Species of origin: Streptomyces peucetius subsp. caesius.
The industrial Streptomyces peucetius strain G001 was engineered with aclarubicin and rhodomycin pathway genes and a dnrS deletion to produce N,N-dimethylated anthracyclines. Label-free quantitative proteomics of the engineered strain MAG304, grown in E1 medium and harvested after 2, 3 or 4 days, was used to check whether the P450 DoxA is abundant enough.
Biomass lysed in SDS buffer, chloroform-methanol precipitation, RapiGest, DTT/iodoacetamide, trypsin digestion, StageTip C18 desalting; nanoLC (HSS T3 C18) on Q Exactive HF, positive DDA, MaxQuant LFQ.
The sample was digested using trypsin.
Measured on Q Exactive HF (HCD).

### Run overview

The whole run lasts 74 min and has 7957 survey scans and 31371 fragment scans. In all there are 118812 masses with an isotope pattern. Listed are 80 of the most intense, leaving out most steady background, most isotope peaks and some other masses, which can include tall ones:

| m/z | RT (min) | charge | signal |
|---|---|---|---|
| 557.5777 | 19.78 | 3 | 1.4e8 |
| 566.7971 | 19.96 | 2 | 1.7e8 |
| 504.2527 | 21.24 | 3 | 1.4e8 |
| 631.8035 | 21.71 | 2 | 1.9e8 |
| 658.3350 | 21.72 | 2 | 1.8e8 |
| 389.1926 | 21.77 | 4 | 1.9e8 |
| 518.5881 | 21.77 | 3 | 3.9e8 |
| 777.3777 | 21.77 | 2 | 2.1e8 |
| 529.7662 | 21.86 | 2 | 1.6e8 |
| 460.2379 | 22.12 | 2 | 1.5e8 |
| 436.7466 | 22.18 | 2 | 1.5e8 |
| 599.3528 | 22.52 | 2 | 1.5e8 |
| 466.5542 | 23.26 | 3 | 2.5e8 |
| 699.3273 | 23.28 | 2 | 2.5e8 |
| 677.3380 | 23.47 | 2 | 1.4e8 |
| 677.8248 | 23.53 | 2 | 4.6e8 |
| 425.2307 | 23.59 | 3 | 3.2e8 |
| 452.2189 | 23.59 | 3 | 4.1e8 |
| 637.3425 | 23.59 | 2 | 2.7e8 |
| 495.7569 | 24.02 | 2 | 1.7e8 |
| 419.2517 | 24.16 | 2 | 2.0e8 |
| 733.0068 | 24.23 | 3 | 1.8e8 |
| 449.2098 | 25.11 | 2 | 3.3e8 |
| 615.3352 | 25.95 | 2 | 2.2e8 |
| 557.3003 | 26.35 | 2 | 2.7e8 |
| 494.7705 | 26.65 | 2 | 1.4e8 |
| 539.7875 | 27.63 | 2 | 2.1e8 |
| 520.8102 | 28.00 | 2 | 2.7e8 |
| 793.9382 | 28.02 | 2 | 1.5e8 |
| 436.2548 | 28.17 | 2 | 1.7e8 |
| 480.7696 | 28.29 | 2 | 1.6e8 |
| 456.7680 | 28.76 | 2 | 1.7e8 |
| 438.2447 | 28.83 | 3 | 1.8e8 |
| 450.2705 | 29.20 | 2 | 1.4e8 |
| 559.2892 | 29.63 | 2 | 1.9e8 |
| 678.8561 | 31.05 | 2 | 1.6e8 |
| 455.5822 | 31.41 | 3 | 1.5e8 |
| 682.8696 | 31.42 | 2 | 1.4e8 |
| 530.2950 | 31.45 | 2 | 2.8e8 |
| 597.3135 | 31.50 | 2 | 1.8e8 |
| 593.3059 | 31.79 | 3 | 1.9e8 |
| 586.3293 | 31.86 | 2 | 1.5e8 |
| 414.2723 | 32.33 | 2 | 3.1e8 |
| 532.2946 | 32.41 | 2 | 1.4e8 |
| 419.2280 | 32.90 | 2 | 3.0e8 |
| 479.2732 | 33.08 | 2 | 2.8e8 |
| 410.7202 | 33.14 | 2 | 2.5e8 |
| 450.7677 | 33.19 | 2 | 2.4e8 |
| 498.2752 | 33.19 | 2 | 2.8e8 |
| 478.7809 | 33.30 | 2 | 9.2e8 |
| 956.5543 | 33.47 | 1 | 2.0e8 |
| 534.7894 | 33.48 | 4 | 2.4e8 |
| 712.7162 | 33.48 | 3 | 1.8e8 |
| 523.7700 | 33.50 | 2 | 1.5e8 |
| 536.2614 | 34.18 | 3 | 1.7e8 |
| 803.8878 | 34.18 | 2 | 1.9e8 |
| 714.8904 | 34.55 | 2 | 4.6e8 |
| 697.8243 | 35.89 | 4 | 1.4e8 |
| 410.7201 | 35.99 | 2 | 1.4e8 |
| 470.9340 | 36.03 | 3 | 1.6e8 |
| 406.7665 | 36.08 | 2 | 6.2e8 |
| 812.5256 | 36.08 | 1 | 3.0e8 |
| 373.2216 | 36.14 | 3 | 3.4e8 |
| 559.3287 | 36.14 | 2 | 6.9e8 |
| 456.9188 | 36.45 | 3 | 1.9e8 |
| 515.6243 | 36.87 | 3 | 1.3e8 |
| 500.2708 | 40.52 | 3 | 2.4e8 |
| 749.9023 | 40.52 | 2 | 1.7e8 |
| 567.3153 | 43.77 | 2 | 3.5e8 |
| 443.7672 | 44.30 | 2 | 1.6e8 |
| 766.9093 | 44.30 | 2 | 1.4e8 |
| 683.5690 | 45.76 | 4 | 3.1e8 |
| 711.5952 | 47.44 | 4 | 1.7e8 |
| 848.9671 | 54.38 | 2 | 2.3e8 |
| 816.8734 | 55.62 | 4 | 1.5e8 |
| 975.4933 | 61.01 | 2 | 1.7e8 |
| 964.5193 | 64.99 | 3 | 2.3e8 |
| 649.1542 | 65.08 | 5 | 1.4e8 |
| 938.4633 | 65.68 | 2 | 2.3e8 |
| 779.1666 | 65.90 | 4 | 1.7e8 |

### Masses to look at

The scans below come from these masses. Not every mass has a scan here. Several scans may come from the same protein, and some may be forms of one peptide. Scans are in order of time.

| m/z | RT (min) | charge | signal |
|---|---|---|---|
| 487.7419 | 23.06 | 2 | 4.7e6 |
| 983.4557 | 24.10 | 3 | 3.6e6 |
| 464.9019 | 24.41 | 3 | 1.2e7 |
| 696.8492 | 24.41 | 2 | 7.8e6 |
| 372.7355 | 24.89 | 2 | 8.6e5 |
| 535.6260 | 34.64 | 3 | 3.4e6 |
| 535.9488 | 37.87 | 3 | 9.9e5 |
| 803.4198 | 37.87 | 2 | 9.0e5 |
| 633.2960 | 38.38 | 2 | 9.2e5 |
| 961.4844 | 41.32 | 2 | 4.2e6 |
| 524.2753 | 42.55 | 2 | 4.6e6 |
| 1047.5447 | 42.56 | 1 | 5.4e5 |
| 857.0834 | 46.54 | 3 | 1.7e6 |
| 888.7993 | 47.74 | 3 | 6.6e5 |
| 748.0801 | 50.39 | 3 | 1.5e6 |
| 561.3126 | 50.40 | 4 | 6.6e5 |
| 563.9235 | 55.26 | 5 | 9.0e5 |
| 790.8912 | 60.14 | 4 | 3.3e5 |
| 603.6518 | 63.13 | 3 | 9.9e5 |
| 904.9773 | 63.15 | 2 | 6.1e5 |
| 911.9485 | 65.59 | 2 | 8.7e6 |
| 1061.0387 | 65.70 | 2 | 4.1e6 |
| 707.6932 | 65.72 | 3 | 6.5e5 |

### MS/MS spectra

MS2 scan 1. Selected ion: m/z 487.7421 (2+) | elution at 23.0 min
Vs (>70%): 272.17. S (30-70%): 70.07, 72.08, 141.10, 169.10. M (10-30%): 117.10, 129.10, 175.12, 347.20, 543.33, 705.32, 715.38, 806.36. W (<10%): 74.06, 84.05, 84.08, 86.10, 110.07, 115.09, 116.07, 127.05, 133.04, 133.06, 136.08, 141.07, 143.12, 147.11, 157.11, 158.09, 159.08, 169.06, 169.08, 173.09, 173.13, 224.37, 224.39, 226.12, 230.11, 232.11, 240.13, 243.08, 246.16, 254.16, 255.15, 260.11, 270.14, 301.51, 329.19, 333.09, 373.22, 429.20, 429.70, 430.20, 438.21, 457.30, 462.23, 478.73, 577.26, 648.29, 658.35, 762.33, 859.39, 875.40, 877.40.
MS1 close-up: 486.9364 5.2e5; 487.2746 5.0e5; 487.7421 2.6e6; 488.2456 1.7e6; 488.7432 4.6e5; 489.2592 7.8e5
First choice: VC(+57.02)GDGLTPR [very high]
From: Geranylgeranyl reductase family protein (OGH68_21175, A0ABY6I9P1)
Interpreted peaks:
175.12 y1
272.17 y2
373.22 y3
543.33 y5
658.35 y6
715.38 y7
875.40 y8
438.21 y8²⁺
260.11 b2
157.11 y1-H2O
158.09 y1-NH3
254.16 y2-H2O
255.15 y2-NH3
429.20 y8-H2O²⁺
429.70 y8-NH3²⁺
232.11 a2
333.09 int. C(+57.02)GD
70.07 Imm-P
72.08 Imm-V
74.06 Imm-T
86.10 Imm-L/I
133.04 Imm-C(cam)

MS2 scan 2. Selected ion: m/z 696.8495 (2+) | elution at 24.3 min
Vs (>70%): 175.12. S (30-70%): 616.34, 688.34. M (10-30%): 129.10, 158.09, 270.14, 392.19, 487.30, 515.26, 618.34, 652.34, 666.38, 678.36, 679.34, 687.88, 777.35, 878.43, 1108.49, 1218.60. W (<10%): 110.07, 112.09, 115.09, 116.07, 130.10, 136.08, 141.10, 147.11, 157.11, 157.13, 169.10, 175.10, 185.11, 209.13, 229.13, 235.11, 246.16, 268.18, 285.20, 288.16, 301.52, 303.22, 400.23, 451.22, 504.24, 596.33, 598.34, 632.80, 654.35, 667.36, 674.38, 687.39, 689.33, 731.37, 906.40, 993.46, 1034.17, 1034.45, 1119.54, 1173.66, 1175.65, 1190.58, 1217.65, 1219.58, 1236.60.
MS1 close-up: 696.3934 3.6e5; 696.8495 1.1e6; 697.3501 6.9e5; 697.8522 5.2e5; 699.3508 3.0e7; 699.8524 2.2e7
First choice: KRDDFDEQLAR [very high]
From: Geranylgeranyl reductase family protein (OGH68_21175, A0ABY6I9P1)
Interpreted peaks:
175.12 y1
246.16 y2
487.30 y4
616.34 y5
731.37 y6
878.43 y7
993.46 y8
1108.49 y9
632.80 y10²⁺
285.20 b2
400.23 b3
515.26 b4
777.35 b6
906.40 b7
1034.45 b8
157.11 y1-H2O
158.09 y1-NH3
229.13 y2-NH3
598.34 y5-H2O
268.18 b2-NH3
688.34 p-NH3²⁺
112.09 Imm-R-NH3

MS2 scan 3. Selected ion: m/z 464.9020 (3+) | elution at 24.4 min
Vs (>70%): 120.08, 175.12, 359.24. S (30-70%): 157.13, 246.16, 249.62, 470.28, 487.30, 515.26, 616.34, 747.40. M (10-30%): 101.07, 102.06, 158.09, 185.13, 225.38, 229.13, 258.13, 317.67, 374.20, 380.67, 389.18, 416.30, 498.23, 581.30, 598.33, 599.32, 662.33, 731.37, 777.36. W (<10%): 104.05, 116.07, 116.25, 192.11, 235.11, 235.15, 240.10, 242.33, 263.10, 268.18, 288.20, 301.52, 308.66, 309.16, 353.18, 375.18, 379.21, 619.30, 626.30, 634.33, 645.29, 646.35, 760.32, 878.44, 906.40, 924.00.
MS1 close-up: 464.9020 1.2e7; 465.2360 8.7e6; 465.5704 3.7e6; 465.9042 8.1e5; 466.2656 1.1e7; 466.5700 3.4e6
Same neutral mass as scan 2, in a different charge state and at about the same time. The peaks in common include that scan's b6, b7, y1, y2, y4, y5, y6 and y7.
First choice: KRDDFDEQLAR [very high]
From: Geranylgeranyl reductase family protein (OGH68_21175, A0ABY6I9P1)
Interpreted peaks:
175.12 y1
246.16 y2
359.24 y3
487.30 y4
616.34 y5
731.37 y6
878.44 y7
515.26 b4
258.13 b4²⁺
662.33 b5
777.36 b6
389.18 b6²⁺
906.40 b7
158.09 y1-NH3
229.13 y2-NH3
470.28 y4-NH3
598.33 y5-H2O
599.32 y5-NH3
268.18 b2-NH3
192.11 b3-NH3²⁺
498.23 b4-NH3
249.62 b4-NH3²⁺
645.29 b5-NH3
760.32 b6-NH3
380.67 b6-NH3²⁺
634.33 a5
157.13 int. LA-CO
185.13 int. LA
235.11 int. DF-CO
263.10 int. DF
101.07 Imm-Q
102.06 Imm-E
120.08 Imm-F

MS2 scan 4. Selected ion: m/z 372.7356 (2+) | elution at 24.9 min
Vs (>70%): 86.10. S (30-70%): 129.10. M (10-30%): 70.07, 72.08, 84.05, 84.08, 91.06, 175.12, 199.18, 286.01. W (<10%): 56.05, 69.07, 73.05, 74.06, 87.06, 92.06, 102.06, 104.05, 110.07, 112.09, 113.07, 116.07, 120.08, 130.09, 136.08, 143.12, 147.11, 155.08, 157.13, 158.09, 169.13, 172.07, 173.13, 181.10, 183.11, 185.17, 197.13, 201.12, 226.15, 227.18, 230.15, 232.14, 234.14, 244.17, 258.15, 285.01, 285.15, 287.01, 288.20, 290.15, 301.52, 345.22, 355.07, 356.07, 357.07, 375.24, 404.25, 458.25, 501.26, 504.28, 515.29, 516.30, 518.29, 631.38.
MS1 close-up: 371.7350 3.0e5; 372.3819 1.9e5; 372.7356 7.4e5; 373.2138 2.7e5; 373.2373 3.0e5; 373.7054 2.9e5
First choice: IINGLSK [very high]
From: Geranylgeranyl reductase family protein (OGH68_21175, A0ABY6I9P1)
Interpreted peaks:
147.11 y1
234.14 y2
404.25 y4
518.29 y5
631.38 y6
227.18 b2
129.10 y1-H2O
130.09 y1-NH3
501.26 y5-NH3
199.18 a2
285.15 int. ING
84.08 Imm-K-NH3
86.10 Imm-L/I
87.06 Imm-N

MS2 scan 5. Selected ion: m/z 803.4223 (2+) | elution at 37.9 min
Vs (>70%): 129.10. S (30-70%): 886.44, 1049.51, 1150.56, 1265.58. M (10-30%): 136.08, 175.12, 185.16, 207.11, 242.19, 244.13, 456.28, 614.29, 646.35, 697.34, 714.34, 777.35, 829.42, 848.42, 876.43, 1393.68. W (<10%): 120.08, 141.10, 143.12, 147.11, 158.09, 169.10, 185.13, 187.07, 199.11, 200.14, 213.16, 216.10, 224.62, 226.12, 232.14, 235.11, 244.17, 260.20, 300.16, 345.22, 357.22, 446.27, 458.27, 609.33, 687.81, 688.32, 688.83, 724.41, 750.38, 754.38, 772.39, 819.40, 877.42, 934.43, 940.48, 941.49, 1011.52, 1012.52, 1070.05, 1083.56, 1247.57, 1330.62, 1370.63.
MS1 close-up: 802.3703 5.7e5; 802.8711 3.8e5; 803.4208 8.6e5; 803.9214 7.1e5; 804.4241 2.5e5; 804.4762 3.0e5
First choice: VLKDTYGGYYTLGR [very high]
From: Geranylgeranyl reductase family protein (OGH68_21175, A0ABY6I9P1)
Interpreted peaks:
175.12 y1
232.14 y2
345.22 y3
446.27 y4
829.42 y7
886.44 y8
1049.51 y9
1150.56 y10
1265.58 y11
1393.68 y12
697.34 y12²⁺
213.16 b2
456.28 b4
158.09 y1-NH3
754.38 y6-H2O
1247.57 y11-H2O
688.83 y12-NH3²⁺
185.16 a2
242.19 int. LK
244.13 int. KD
136.08 Imm-Y

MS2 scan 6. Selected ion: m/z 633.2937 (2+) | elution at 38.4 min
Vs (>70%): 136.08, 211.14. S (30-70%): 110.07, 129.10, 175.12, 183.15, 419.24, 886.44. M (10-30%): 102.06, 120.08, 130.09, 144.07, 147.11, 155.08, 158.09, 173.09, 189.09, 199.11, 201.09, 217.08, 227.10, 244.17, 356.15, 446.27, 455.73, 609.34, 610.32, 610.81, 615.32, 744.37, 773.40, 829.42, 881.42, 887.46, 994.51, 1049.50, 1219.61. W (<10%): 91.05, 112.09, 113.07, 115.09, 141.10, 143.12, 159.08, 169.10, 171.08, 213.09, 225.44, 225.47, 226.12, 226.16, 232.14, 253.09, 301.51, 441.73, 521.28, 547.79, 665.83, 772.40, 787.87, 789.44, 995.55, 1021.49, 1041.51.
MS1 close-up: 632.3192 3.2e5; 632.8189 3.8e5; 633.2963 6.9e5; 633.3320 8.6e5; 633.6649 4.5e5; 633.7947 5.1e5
Against scan 5, the neutral mass is about 340.26 Da lighter. Shared peaks include that scan's y1, y2, y4, y7, y8 and y9.
First choice: DTYGGYYTLGR [very high]
From: Geranylgeranyl reductase family protein (OGH68_21175, A0ABY6I9P1)
Interpreted peaks:
175.12 y1
232.14 y2
446.27 y4
609.34 y5
772.40 y6
829.42 y7
886.44 y8
1049.50 y9
217.08 b2
158.09 y1-NH3
189.09 a2
112.09 Imm-R-NH3
136.08 Imm-Y
Probable co-eluting peptide: PLIPEEPQIHESAQGPR, 3+, precursor 633.33. Ions: b2 211.14, y6 615.32, y7 744.37, y8 881.42, y9 994.51, y11 1219.61

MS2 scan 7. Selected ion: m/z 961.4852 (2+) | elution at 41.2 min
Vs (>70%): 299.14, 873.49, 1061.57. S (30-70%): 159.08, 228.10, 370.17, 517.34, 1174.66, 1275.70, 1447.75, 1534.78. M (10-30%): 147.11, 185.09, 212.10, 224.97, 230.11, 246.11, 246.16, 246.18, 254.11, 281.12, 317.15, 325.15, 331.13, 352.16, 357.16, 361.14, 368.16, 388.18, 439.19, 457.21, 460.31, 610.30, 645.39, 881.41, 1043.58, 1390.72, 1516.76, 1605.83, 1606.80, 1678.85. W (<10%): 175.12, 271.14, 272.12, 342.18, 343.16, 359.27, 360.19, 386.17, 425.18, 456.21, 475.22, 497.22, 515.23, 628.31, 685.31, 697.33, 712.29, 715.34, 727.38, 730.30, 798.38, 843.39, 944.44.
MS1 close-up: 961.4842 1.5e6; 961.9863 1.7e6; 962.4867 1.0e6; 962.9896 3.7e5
First choice: SASAASGDTLTSPMQGTIVK [very high]
Interpreted peaks:
147.11 y1
246.18 y2
359.27 y3
460.31 y4
517.34 y5
645.39 y6
873.49 y8
1061.57 y10
1174.66 y11
1275.70 y12
1390.72 y13
1447.75 y14
1534.78 y15
1605.83 y16
159.08 b2
246.11 b3
317.15 b4
388.18 b5
475.22 b6
1516.76 y15-H2O
228.10 b3-H2O
299.14 b4-H2O
370.17 b5-H2O
457.21 b6-H2O
730.30 b9-H2O
843.39 b10-H2O
944.44 b11-H2O
360.19 a5
185.09 int. SP
212.10 int. ASA-H2O
230.11 int. ASA
331.13 int. ASGD
357.16 int. PMQ
361.14 int. SGDT
515.23 int. PMQGT

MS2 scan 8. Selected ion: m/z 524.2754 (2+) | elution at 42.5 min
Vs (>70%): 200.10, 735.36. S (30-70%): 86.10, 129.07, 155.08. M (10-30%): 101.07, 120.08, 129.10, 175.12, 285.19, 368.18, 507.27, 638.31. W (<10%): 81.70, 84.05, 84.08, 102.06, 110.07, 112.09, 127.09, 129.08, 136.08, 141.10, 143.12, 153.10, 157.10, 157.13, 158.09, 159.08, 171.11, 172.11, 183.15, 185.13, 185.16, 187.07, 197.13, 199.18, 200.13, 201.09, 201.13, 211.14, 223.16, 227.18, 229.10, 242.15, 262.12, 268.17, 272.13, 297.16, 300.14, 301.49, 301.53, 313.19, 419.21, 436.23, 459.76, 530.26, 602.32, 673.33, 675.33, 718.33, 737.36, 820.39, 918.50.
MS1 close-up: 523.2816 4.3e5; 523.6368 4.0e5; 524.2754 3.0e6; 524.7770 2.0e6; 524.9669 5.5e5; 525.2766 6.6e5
First choice: GAALPMAFNR [very high]
From: Geranylgeranyl reductase family protein (OGH68_21175, A0ABY6I9P1)
Interpreted peaks:
175.12 y1
436.23 y3
507.27 y4
638.31 y5
735.36 y6
368.18 y6²⁺
129.07 b2
200.10 b3
313.19 b4
158.09 y1-NH3
718.33 y6-NH3
101.07 a2
172.11 a3
285.19 a4
157.13 int. AL-CO
183.15 int. LP-CO
185.13 int. AL
211.14 int. LP
229.10 int. PM
262.12 int. FN
300.14 int. PMA
86.10 Imm-L/I
112.09 Imm-R-NH3
120.08 Imm-F

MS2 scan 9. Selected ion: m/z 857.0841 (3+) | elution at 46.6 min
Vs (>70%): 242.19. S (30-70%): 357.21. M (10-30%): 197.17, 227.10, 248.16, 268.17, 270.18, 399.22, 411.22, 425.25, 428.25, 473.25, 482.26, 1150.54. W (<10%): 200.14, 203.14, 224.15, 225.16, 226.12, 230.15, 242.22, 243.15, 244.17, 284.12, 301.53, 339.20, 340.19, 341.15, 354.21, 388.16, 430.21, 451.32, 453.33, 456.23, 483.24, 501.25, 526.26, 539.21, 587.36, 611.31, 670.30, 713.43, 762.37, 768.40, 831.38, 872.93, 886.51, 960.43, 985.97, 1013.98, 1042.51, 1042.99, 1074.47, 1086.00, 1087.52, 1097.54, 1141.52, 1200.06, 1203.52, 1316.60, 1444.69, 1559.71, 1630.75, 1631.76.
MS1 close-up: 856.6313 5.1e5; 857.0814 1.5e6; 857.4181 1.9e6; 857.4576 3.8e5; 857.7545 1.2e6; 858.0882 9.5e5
First choice: no confident match

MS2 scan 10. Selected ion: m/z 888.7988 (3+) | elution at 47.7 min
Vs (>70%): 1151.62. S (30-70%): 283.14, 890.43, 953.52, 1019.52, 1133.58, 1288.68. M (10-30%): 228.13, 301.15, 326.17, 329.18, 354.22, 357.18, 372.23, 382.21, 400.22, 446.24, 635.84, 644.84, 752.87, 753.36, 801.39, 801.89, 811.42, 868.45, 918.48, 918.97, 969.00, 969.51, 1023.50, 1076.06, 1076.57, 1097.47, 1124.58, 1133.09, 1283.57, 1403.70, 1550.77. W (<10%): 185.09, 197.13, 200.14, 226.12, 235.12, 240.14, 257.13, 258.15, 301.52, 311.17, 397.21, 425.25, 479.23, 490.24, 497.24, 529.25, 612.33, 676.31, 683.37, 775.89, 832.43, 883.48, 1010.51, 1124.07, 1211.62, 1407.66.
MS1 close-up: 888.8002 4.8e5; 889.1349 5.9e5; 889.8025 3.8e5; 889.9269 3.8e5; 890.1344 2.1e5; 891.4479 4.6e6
First choice: AATGVNLTTTALFDHPTPSATATHVR(+14.02) [very low]
Interpreted peaks:
953.52 y9
1151.62 y11
1288.68 y12
644.84 y12²⁺
1403.70 y13
1550.77 y14
775.89 y14²⁺
832.43 y15²⁺
918.48 y17²⁺
969.00 y18²⁺
1019.52 y19²⁺
1076.06 y20²⁺
1133.09 y21²⁺
301.15 b4
400.22 b5
635.84 y12-H2O²⁺
1010.51 y19-H2O²⁺
1124.07 y21-H2O²⁺
1124.58 y21-NH3²⁺
226.12 b3-H2O
283.14 b4-H2O
382.21 b5-H2O
497.24 b6-NH3
185.09 int. PS
200.14 int. NL-CO
228.13 int. NL
235.12 int. HP
240.14 int. TGV-H2O
258.15 int. TGV
311.17 int. NLT-H2O
329.18 int. NLT
357.18 int. TPSA
1076.57 y20²⁺ iso1

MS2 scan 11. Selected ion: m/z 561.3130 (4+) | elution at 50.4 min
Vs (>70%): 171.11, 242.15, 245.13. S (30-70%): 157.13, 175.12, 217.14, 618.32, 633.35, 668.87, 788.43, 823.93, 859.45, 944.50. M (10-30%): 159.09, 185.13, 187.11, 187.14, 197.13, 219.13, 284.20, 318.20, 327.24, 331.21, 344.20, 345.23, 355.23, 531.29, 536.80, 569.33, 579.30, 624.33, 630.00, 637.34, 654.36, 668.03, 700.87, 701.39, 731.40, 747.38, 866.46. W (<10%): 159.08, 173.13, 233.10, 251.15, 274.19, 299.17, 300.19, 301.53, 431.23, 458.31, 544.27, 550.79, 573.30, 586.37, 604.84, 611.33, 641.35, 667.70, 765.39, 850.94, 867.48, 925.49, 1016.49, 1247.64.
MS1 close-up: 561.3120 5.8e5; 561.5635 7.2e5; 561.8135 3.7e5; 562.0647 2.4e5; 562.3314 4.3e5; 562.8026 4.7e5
First choice: GLAIGLAGWRPAGPHGISAEVGR [very high]
Interpreted peaks:
175.12 y1
331.21 y3
531.29 y5
618.32 y6
731.40 y7
788.43 y8
925.49 y9
1247.64 y13
624.33 y13²⁺
823.93 y16²⁺
859.45 y17²⁺
573.30 y17³⁺
944.50 y19²⁺
630.00 y19³⁺
667.70 y20³⁺
171.11 b2
242.15 b3
355.23 b4
850.94 y17-NH3²⁺
327.24 a4
157.13 int. LA-CO
159.08 int. SA
185.13 int. LA
284.20 int. IGL
299.17 int. GLAG
159.09 Imm-W
668.03 y20³⁺ iso1

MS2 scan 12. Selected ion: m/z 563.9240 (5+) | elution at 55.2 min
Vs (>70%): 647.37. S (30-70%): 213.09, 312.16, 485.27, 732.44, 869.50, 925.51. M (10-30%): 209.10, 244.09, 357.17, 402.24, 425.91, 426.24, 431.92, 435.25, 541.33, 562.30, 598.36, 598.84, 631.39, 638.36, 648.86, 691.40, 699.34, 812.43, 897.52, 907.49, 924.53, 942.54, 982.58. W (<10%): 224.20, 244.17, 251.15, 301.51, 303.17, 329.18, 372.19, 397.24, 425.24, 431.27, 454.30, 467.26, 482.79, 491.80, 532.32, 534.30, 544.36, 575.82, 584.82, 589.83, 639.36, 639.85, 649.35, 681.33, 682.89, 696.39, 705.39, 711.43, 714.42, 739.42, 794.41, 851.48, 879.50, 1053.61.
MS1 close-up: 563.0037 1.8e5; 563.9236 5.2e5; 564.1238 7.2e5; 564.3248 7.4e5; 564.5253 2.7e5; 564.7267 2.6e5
First choice: no confident match

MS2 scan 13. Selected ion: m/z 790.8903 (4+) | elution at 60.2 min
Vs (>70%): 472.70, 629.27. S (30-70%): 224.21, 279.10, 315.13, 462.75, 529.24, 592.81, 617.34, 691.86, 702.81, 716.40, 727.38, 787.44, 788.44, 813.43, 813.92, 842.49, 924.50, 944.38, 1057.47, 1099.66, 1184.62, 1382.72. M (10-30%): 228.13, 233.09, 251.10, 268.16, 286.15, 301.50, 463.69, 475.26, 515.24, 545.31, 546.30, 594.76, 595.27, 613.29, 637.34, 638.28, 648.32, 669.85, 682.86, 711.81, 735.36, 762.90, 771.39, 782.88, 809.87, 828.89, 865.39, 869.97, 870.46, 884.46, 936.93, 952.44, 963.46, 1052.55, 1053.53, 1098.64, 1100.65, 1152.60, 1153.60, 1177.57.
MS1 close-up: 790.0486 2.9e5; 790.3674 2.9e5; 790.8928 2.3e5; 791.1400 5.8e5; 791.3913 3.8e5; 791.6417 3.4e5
First choice: FDRGHTDDLMSFLTAAPTPYHAVAAATQR [very high]
Interpreted peaks:
475.26 y4
546.30 y5
617.34 y6
716.40 y7
787.44 y8
924.50 y9
462.75 y9²⁺
1184.62 y11
592.81 y11²⁺
1382.72 y13
691.86 y13²⁺
727.38 y14²⁺
762.90 y15²⁺
813.43 y16²⁺
869.97 y17²⁺
1052.55 y20²⁺
613.29 b5
944.38 b8
472.70 b8²⁺
1057.47 b9
529.24 b9²⁺
594.76 b10²⁺
638.28 b11²⁺
711.81 b12²⁺
286.15 y2-NH3
682.86 y13-H2O²⁺
463.69 b8-H2O²⁺
629.27 b11-H2O²⁺
702.81 b12-H2O²⁺
809.87 b14-H2O²⁺
813.92 y16²⁺ iso1
870.46 y17²⁺ iso1

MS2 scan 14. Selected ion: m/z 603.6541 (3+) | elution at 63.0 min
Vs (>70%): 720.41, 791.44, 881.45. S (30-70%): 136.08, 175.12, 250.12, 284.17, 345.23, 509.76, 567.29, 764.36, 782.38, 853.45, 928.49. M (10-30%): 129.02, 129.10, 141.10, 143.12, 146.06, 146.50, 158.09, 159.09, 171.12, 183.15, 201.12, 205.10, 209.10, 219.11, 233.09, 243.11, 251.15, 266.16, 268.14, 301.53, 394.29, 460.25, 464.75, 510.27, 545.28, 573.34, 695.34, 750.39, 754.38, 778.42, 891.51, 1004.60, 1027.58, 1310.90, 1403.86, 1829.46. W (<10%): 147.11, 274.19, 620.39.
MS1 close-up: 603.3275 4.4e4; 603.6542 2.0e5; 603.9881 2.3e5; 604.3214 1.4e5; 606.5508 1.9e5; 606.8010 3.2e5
First choice: (-17.03)-QRGIEQSVHAFLDAVR [very high]
Interpreted peaks:
175.12 y1
274.19 y2
345.23 y3
460.25 y4
573.34 y5
720.41 y6
791.44 y7
928.49 y8
464.75 y8²⁺
1027.58 y9
268.14 b2
567.29 b5
695.34 b6
782.38 b7
881.45 b8
509.76 b9²⁺
545.28 b10²⁺
158.09 y1-NH3
764.36 b7-H2O
754.38 a7
853.45 a8
209.10 int. HA
219.11 int. AF

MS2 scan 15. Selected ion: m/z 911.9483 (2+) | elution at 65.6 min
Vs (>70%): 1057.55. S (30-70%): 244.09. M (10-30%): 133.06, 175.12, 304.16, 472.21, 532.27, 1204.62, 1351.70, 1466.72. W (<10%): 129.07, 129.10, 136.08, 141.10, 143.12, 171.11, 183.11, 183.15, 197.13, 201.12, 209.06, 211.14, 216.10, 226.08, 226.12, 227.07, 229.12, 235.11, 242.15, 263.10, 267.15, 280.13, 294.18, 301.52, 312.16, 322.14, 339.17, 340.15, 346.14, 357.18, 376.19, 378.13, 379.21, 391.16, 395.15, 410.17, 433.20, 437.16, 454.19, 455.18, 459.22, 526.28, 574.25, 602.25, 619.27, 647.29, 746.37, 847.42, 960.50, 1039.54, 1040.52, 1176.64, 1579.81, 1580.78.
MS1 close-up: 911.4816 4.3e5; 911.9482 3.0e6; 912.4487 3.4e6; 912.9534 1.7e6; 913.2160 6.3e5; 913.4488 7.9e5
First choice: DQLDFFPLTVDVEER [moderate]; or ENLDFFPLTVDVEER [very low]
The fragments do not clearly separate these candidates.
Interpreted peaks, assuming the first:
175.12 y1
304.16 y2
433.20 y3
532.27 y4
647.29 y5
746.37 y6
847.42 y7
960.50 y8
1057.55 y9
1204.62 y10
1351.70 y11
1466.72 y12
1579.81 y13
244.09 b2
357.18 b3
472.21 b4
619.27 b5
1039.54 y9-H2O
1040.52 y9-NH3
226.08 b2-H2O
227.07 b2-NH3
339.17 b3-H2O
340.15 b3-NH3
454.19 b4-H2O
455.18 b4-NH3
602.25 b5-NH3
216.10 a2
183.11 int. TV-H2O
183.15 int. PL-CO
201.12 int. TV
211.14 int. PL
229.12 int. LD
235.11 int. DF-CO
242.15 int. QL
263.10 int. DF
376.19 int. LDF
410.17 int. DFF
526.28 int. PLTVD

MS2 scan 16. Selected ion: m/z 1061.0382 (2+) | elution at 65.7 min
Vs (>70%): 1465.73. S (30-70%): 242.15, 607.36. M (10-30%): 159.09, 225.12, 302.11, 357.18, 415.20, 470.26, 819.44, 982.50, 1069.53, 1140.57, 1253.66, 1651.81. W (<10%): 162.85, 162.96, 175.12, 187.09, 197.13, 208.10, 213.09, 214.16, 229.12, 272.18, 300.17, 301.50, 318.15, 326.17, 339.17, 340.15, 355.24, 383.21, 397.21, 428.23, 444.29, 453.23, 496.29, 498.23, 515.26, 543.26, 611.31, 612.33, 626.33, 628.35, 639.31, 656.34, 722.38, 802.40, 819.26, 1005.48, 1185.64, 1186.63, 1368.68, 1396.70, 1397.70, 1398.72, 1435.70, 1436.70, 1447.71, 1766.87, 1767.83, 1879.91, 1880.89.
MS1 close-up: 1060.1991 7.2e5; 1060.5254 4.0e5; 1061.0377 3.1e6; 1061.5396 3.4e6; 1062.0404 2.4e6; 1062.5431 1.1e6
First choice: LQLDWPDLASYPDYGLVR [very high]
From: Geranylgeranyl reductase family protein (OGH68_21175, A0ABY6I9P1)
Interpreted peaks:
175.12 y1
444.29 y4
607.36 y5
722.38 y6
819.44 y7
982.50 y8
1069.53 y9
1140.57 y10
1253.66 y11
1368.68 y12
1465.73 y13
1651.81 y14
1879.91 y16
242.15 b2
355.24 b3
470.26 b4
656.34 b5
225.12 b2-NH3
453.23 b4-NH3
639.31 b5-NH3
214.16 a2
213.09 int. PD
229.12 int. LD
302.11 int. DW
326.17 int. PDL
357.18 int. QLD
397.21 int. PDLA
415.20 int. LDW
543.26 int. QLDW
159.09 Imm-W

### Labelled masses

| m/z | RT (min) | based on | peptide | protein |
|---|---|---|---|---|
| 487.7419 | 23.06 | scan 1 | VC(+57.02)GDGLTPR | Geranylgeranyl reductase family protein (A0ABY6I9P1) |
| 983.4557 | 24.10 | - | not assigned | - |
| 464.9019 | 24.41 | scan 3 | KRDDFDEQLAR | Geranylgeranyl reductase family protein (A0ABY6I9P1) |
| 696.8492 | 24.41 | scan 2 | KRDDFDEQLAR | Geranylgeranyl reductase family protein (A0ABY6I9P1) |
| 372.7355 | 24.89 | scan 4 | IINGLSK | Geranylgeranyl reductase family protein (A0ABY6I9P1) |
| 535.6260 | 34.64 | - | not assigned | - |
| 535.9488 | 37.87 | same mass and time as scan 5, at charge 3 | VLKDTYGGYYTLGR | Geranylgeranyl reductase family protein (A0ABY6I9P1) |
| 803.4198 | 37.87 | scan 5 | VLKDTYGGYYTLGR | Geranylgeranyl reductase family protein (A0ABY6I9P1) |
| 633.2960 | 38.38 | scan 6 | DTYGGYYTLGR | Geranylgeranyl reductase family protein (A0ABY6I9P1) |
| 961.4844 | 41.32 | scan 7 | SASAASGDTLTSPMQGTIVK | - |
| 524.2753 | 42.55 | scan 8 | GAALPMAFNR | Geranylgeranyl reductase family protein (A0ABY6I9P1) |
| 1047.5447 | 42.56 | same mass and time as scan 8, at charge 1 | GAALPMAFNR | Geranylgeranyl reductase family protein (A0ABY6I9P1) |
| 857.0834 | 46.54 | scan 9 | not assigned | - |
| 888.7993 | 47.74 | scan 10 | AATGVNLTTTALFDHPTPSATATHVR(+14.02) (only a guess) | - |
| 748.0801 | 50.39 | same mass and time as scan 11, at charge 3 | GLAIGLAGWRPAGPHGISAEVGR | - |
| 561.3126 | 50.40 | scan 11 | GLAIGLAGWRPAGPHGISAEVGR | - |
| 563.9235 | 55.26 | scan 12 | not assigned | - |
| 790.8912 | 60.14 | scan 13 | FDRGHTDDLMSFLTAAPTPYHAVAAATQR | - |
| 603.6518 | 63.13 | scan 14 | (-17.03)-QRGIEQSVHAFLDAVR | - |
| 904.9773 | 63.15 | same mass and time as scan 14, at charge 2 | (-17.03)-QRGIEQSVHAFLDAVR | - |
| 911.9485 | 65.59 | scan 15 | DQLDFFPLTVDVEER (uncertain) | - |
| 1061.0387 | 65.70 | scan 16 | LQLDWPDLASYPDYGLVR | Geranylgeranyl reductase family protein (A0ABY6I9P1) |
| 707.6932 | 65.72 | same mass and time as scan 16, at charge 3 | LQLDWPDLASYPDYGLVR | Geranylgeranyl reductase family protein (A0ABY6I9P1) |

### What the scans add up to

- Scans 1, 2, 3, 4, 5, 6, 8 and 16: 7 peptides of Geranylgeranyl reductase family protein (OGH68_21175, A0ABY6I9P1). These scans cover residues 48-56, 89-117, 285-294, 356-369 and 417-423 of its 428 residues.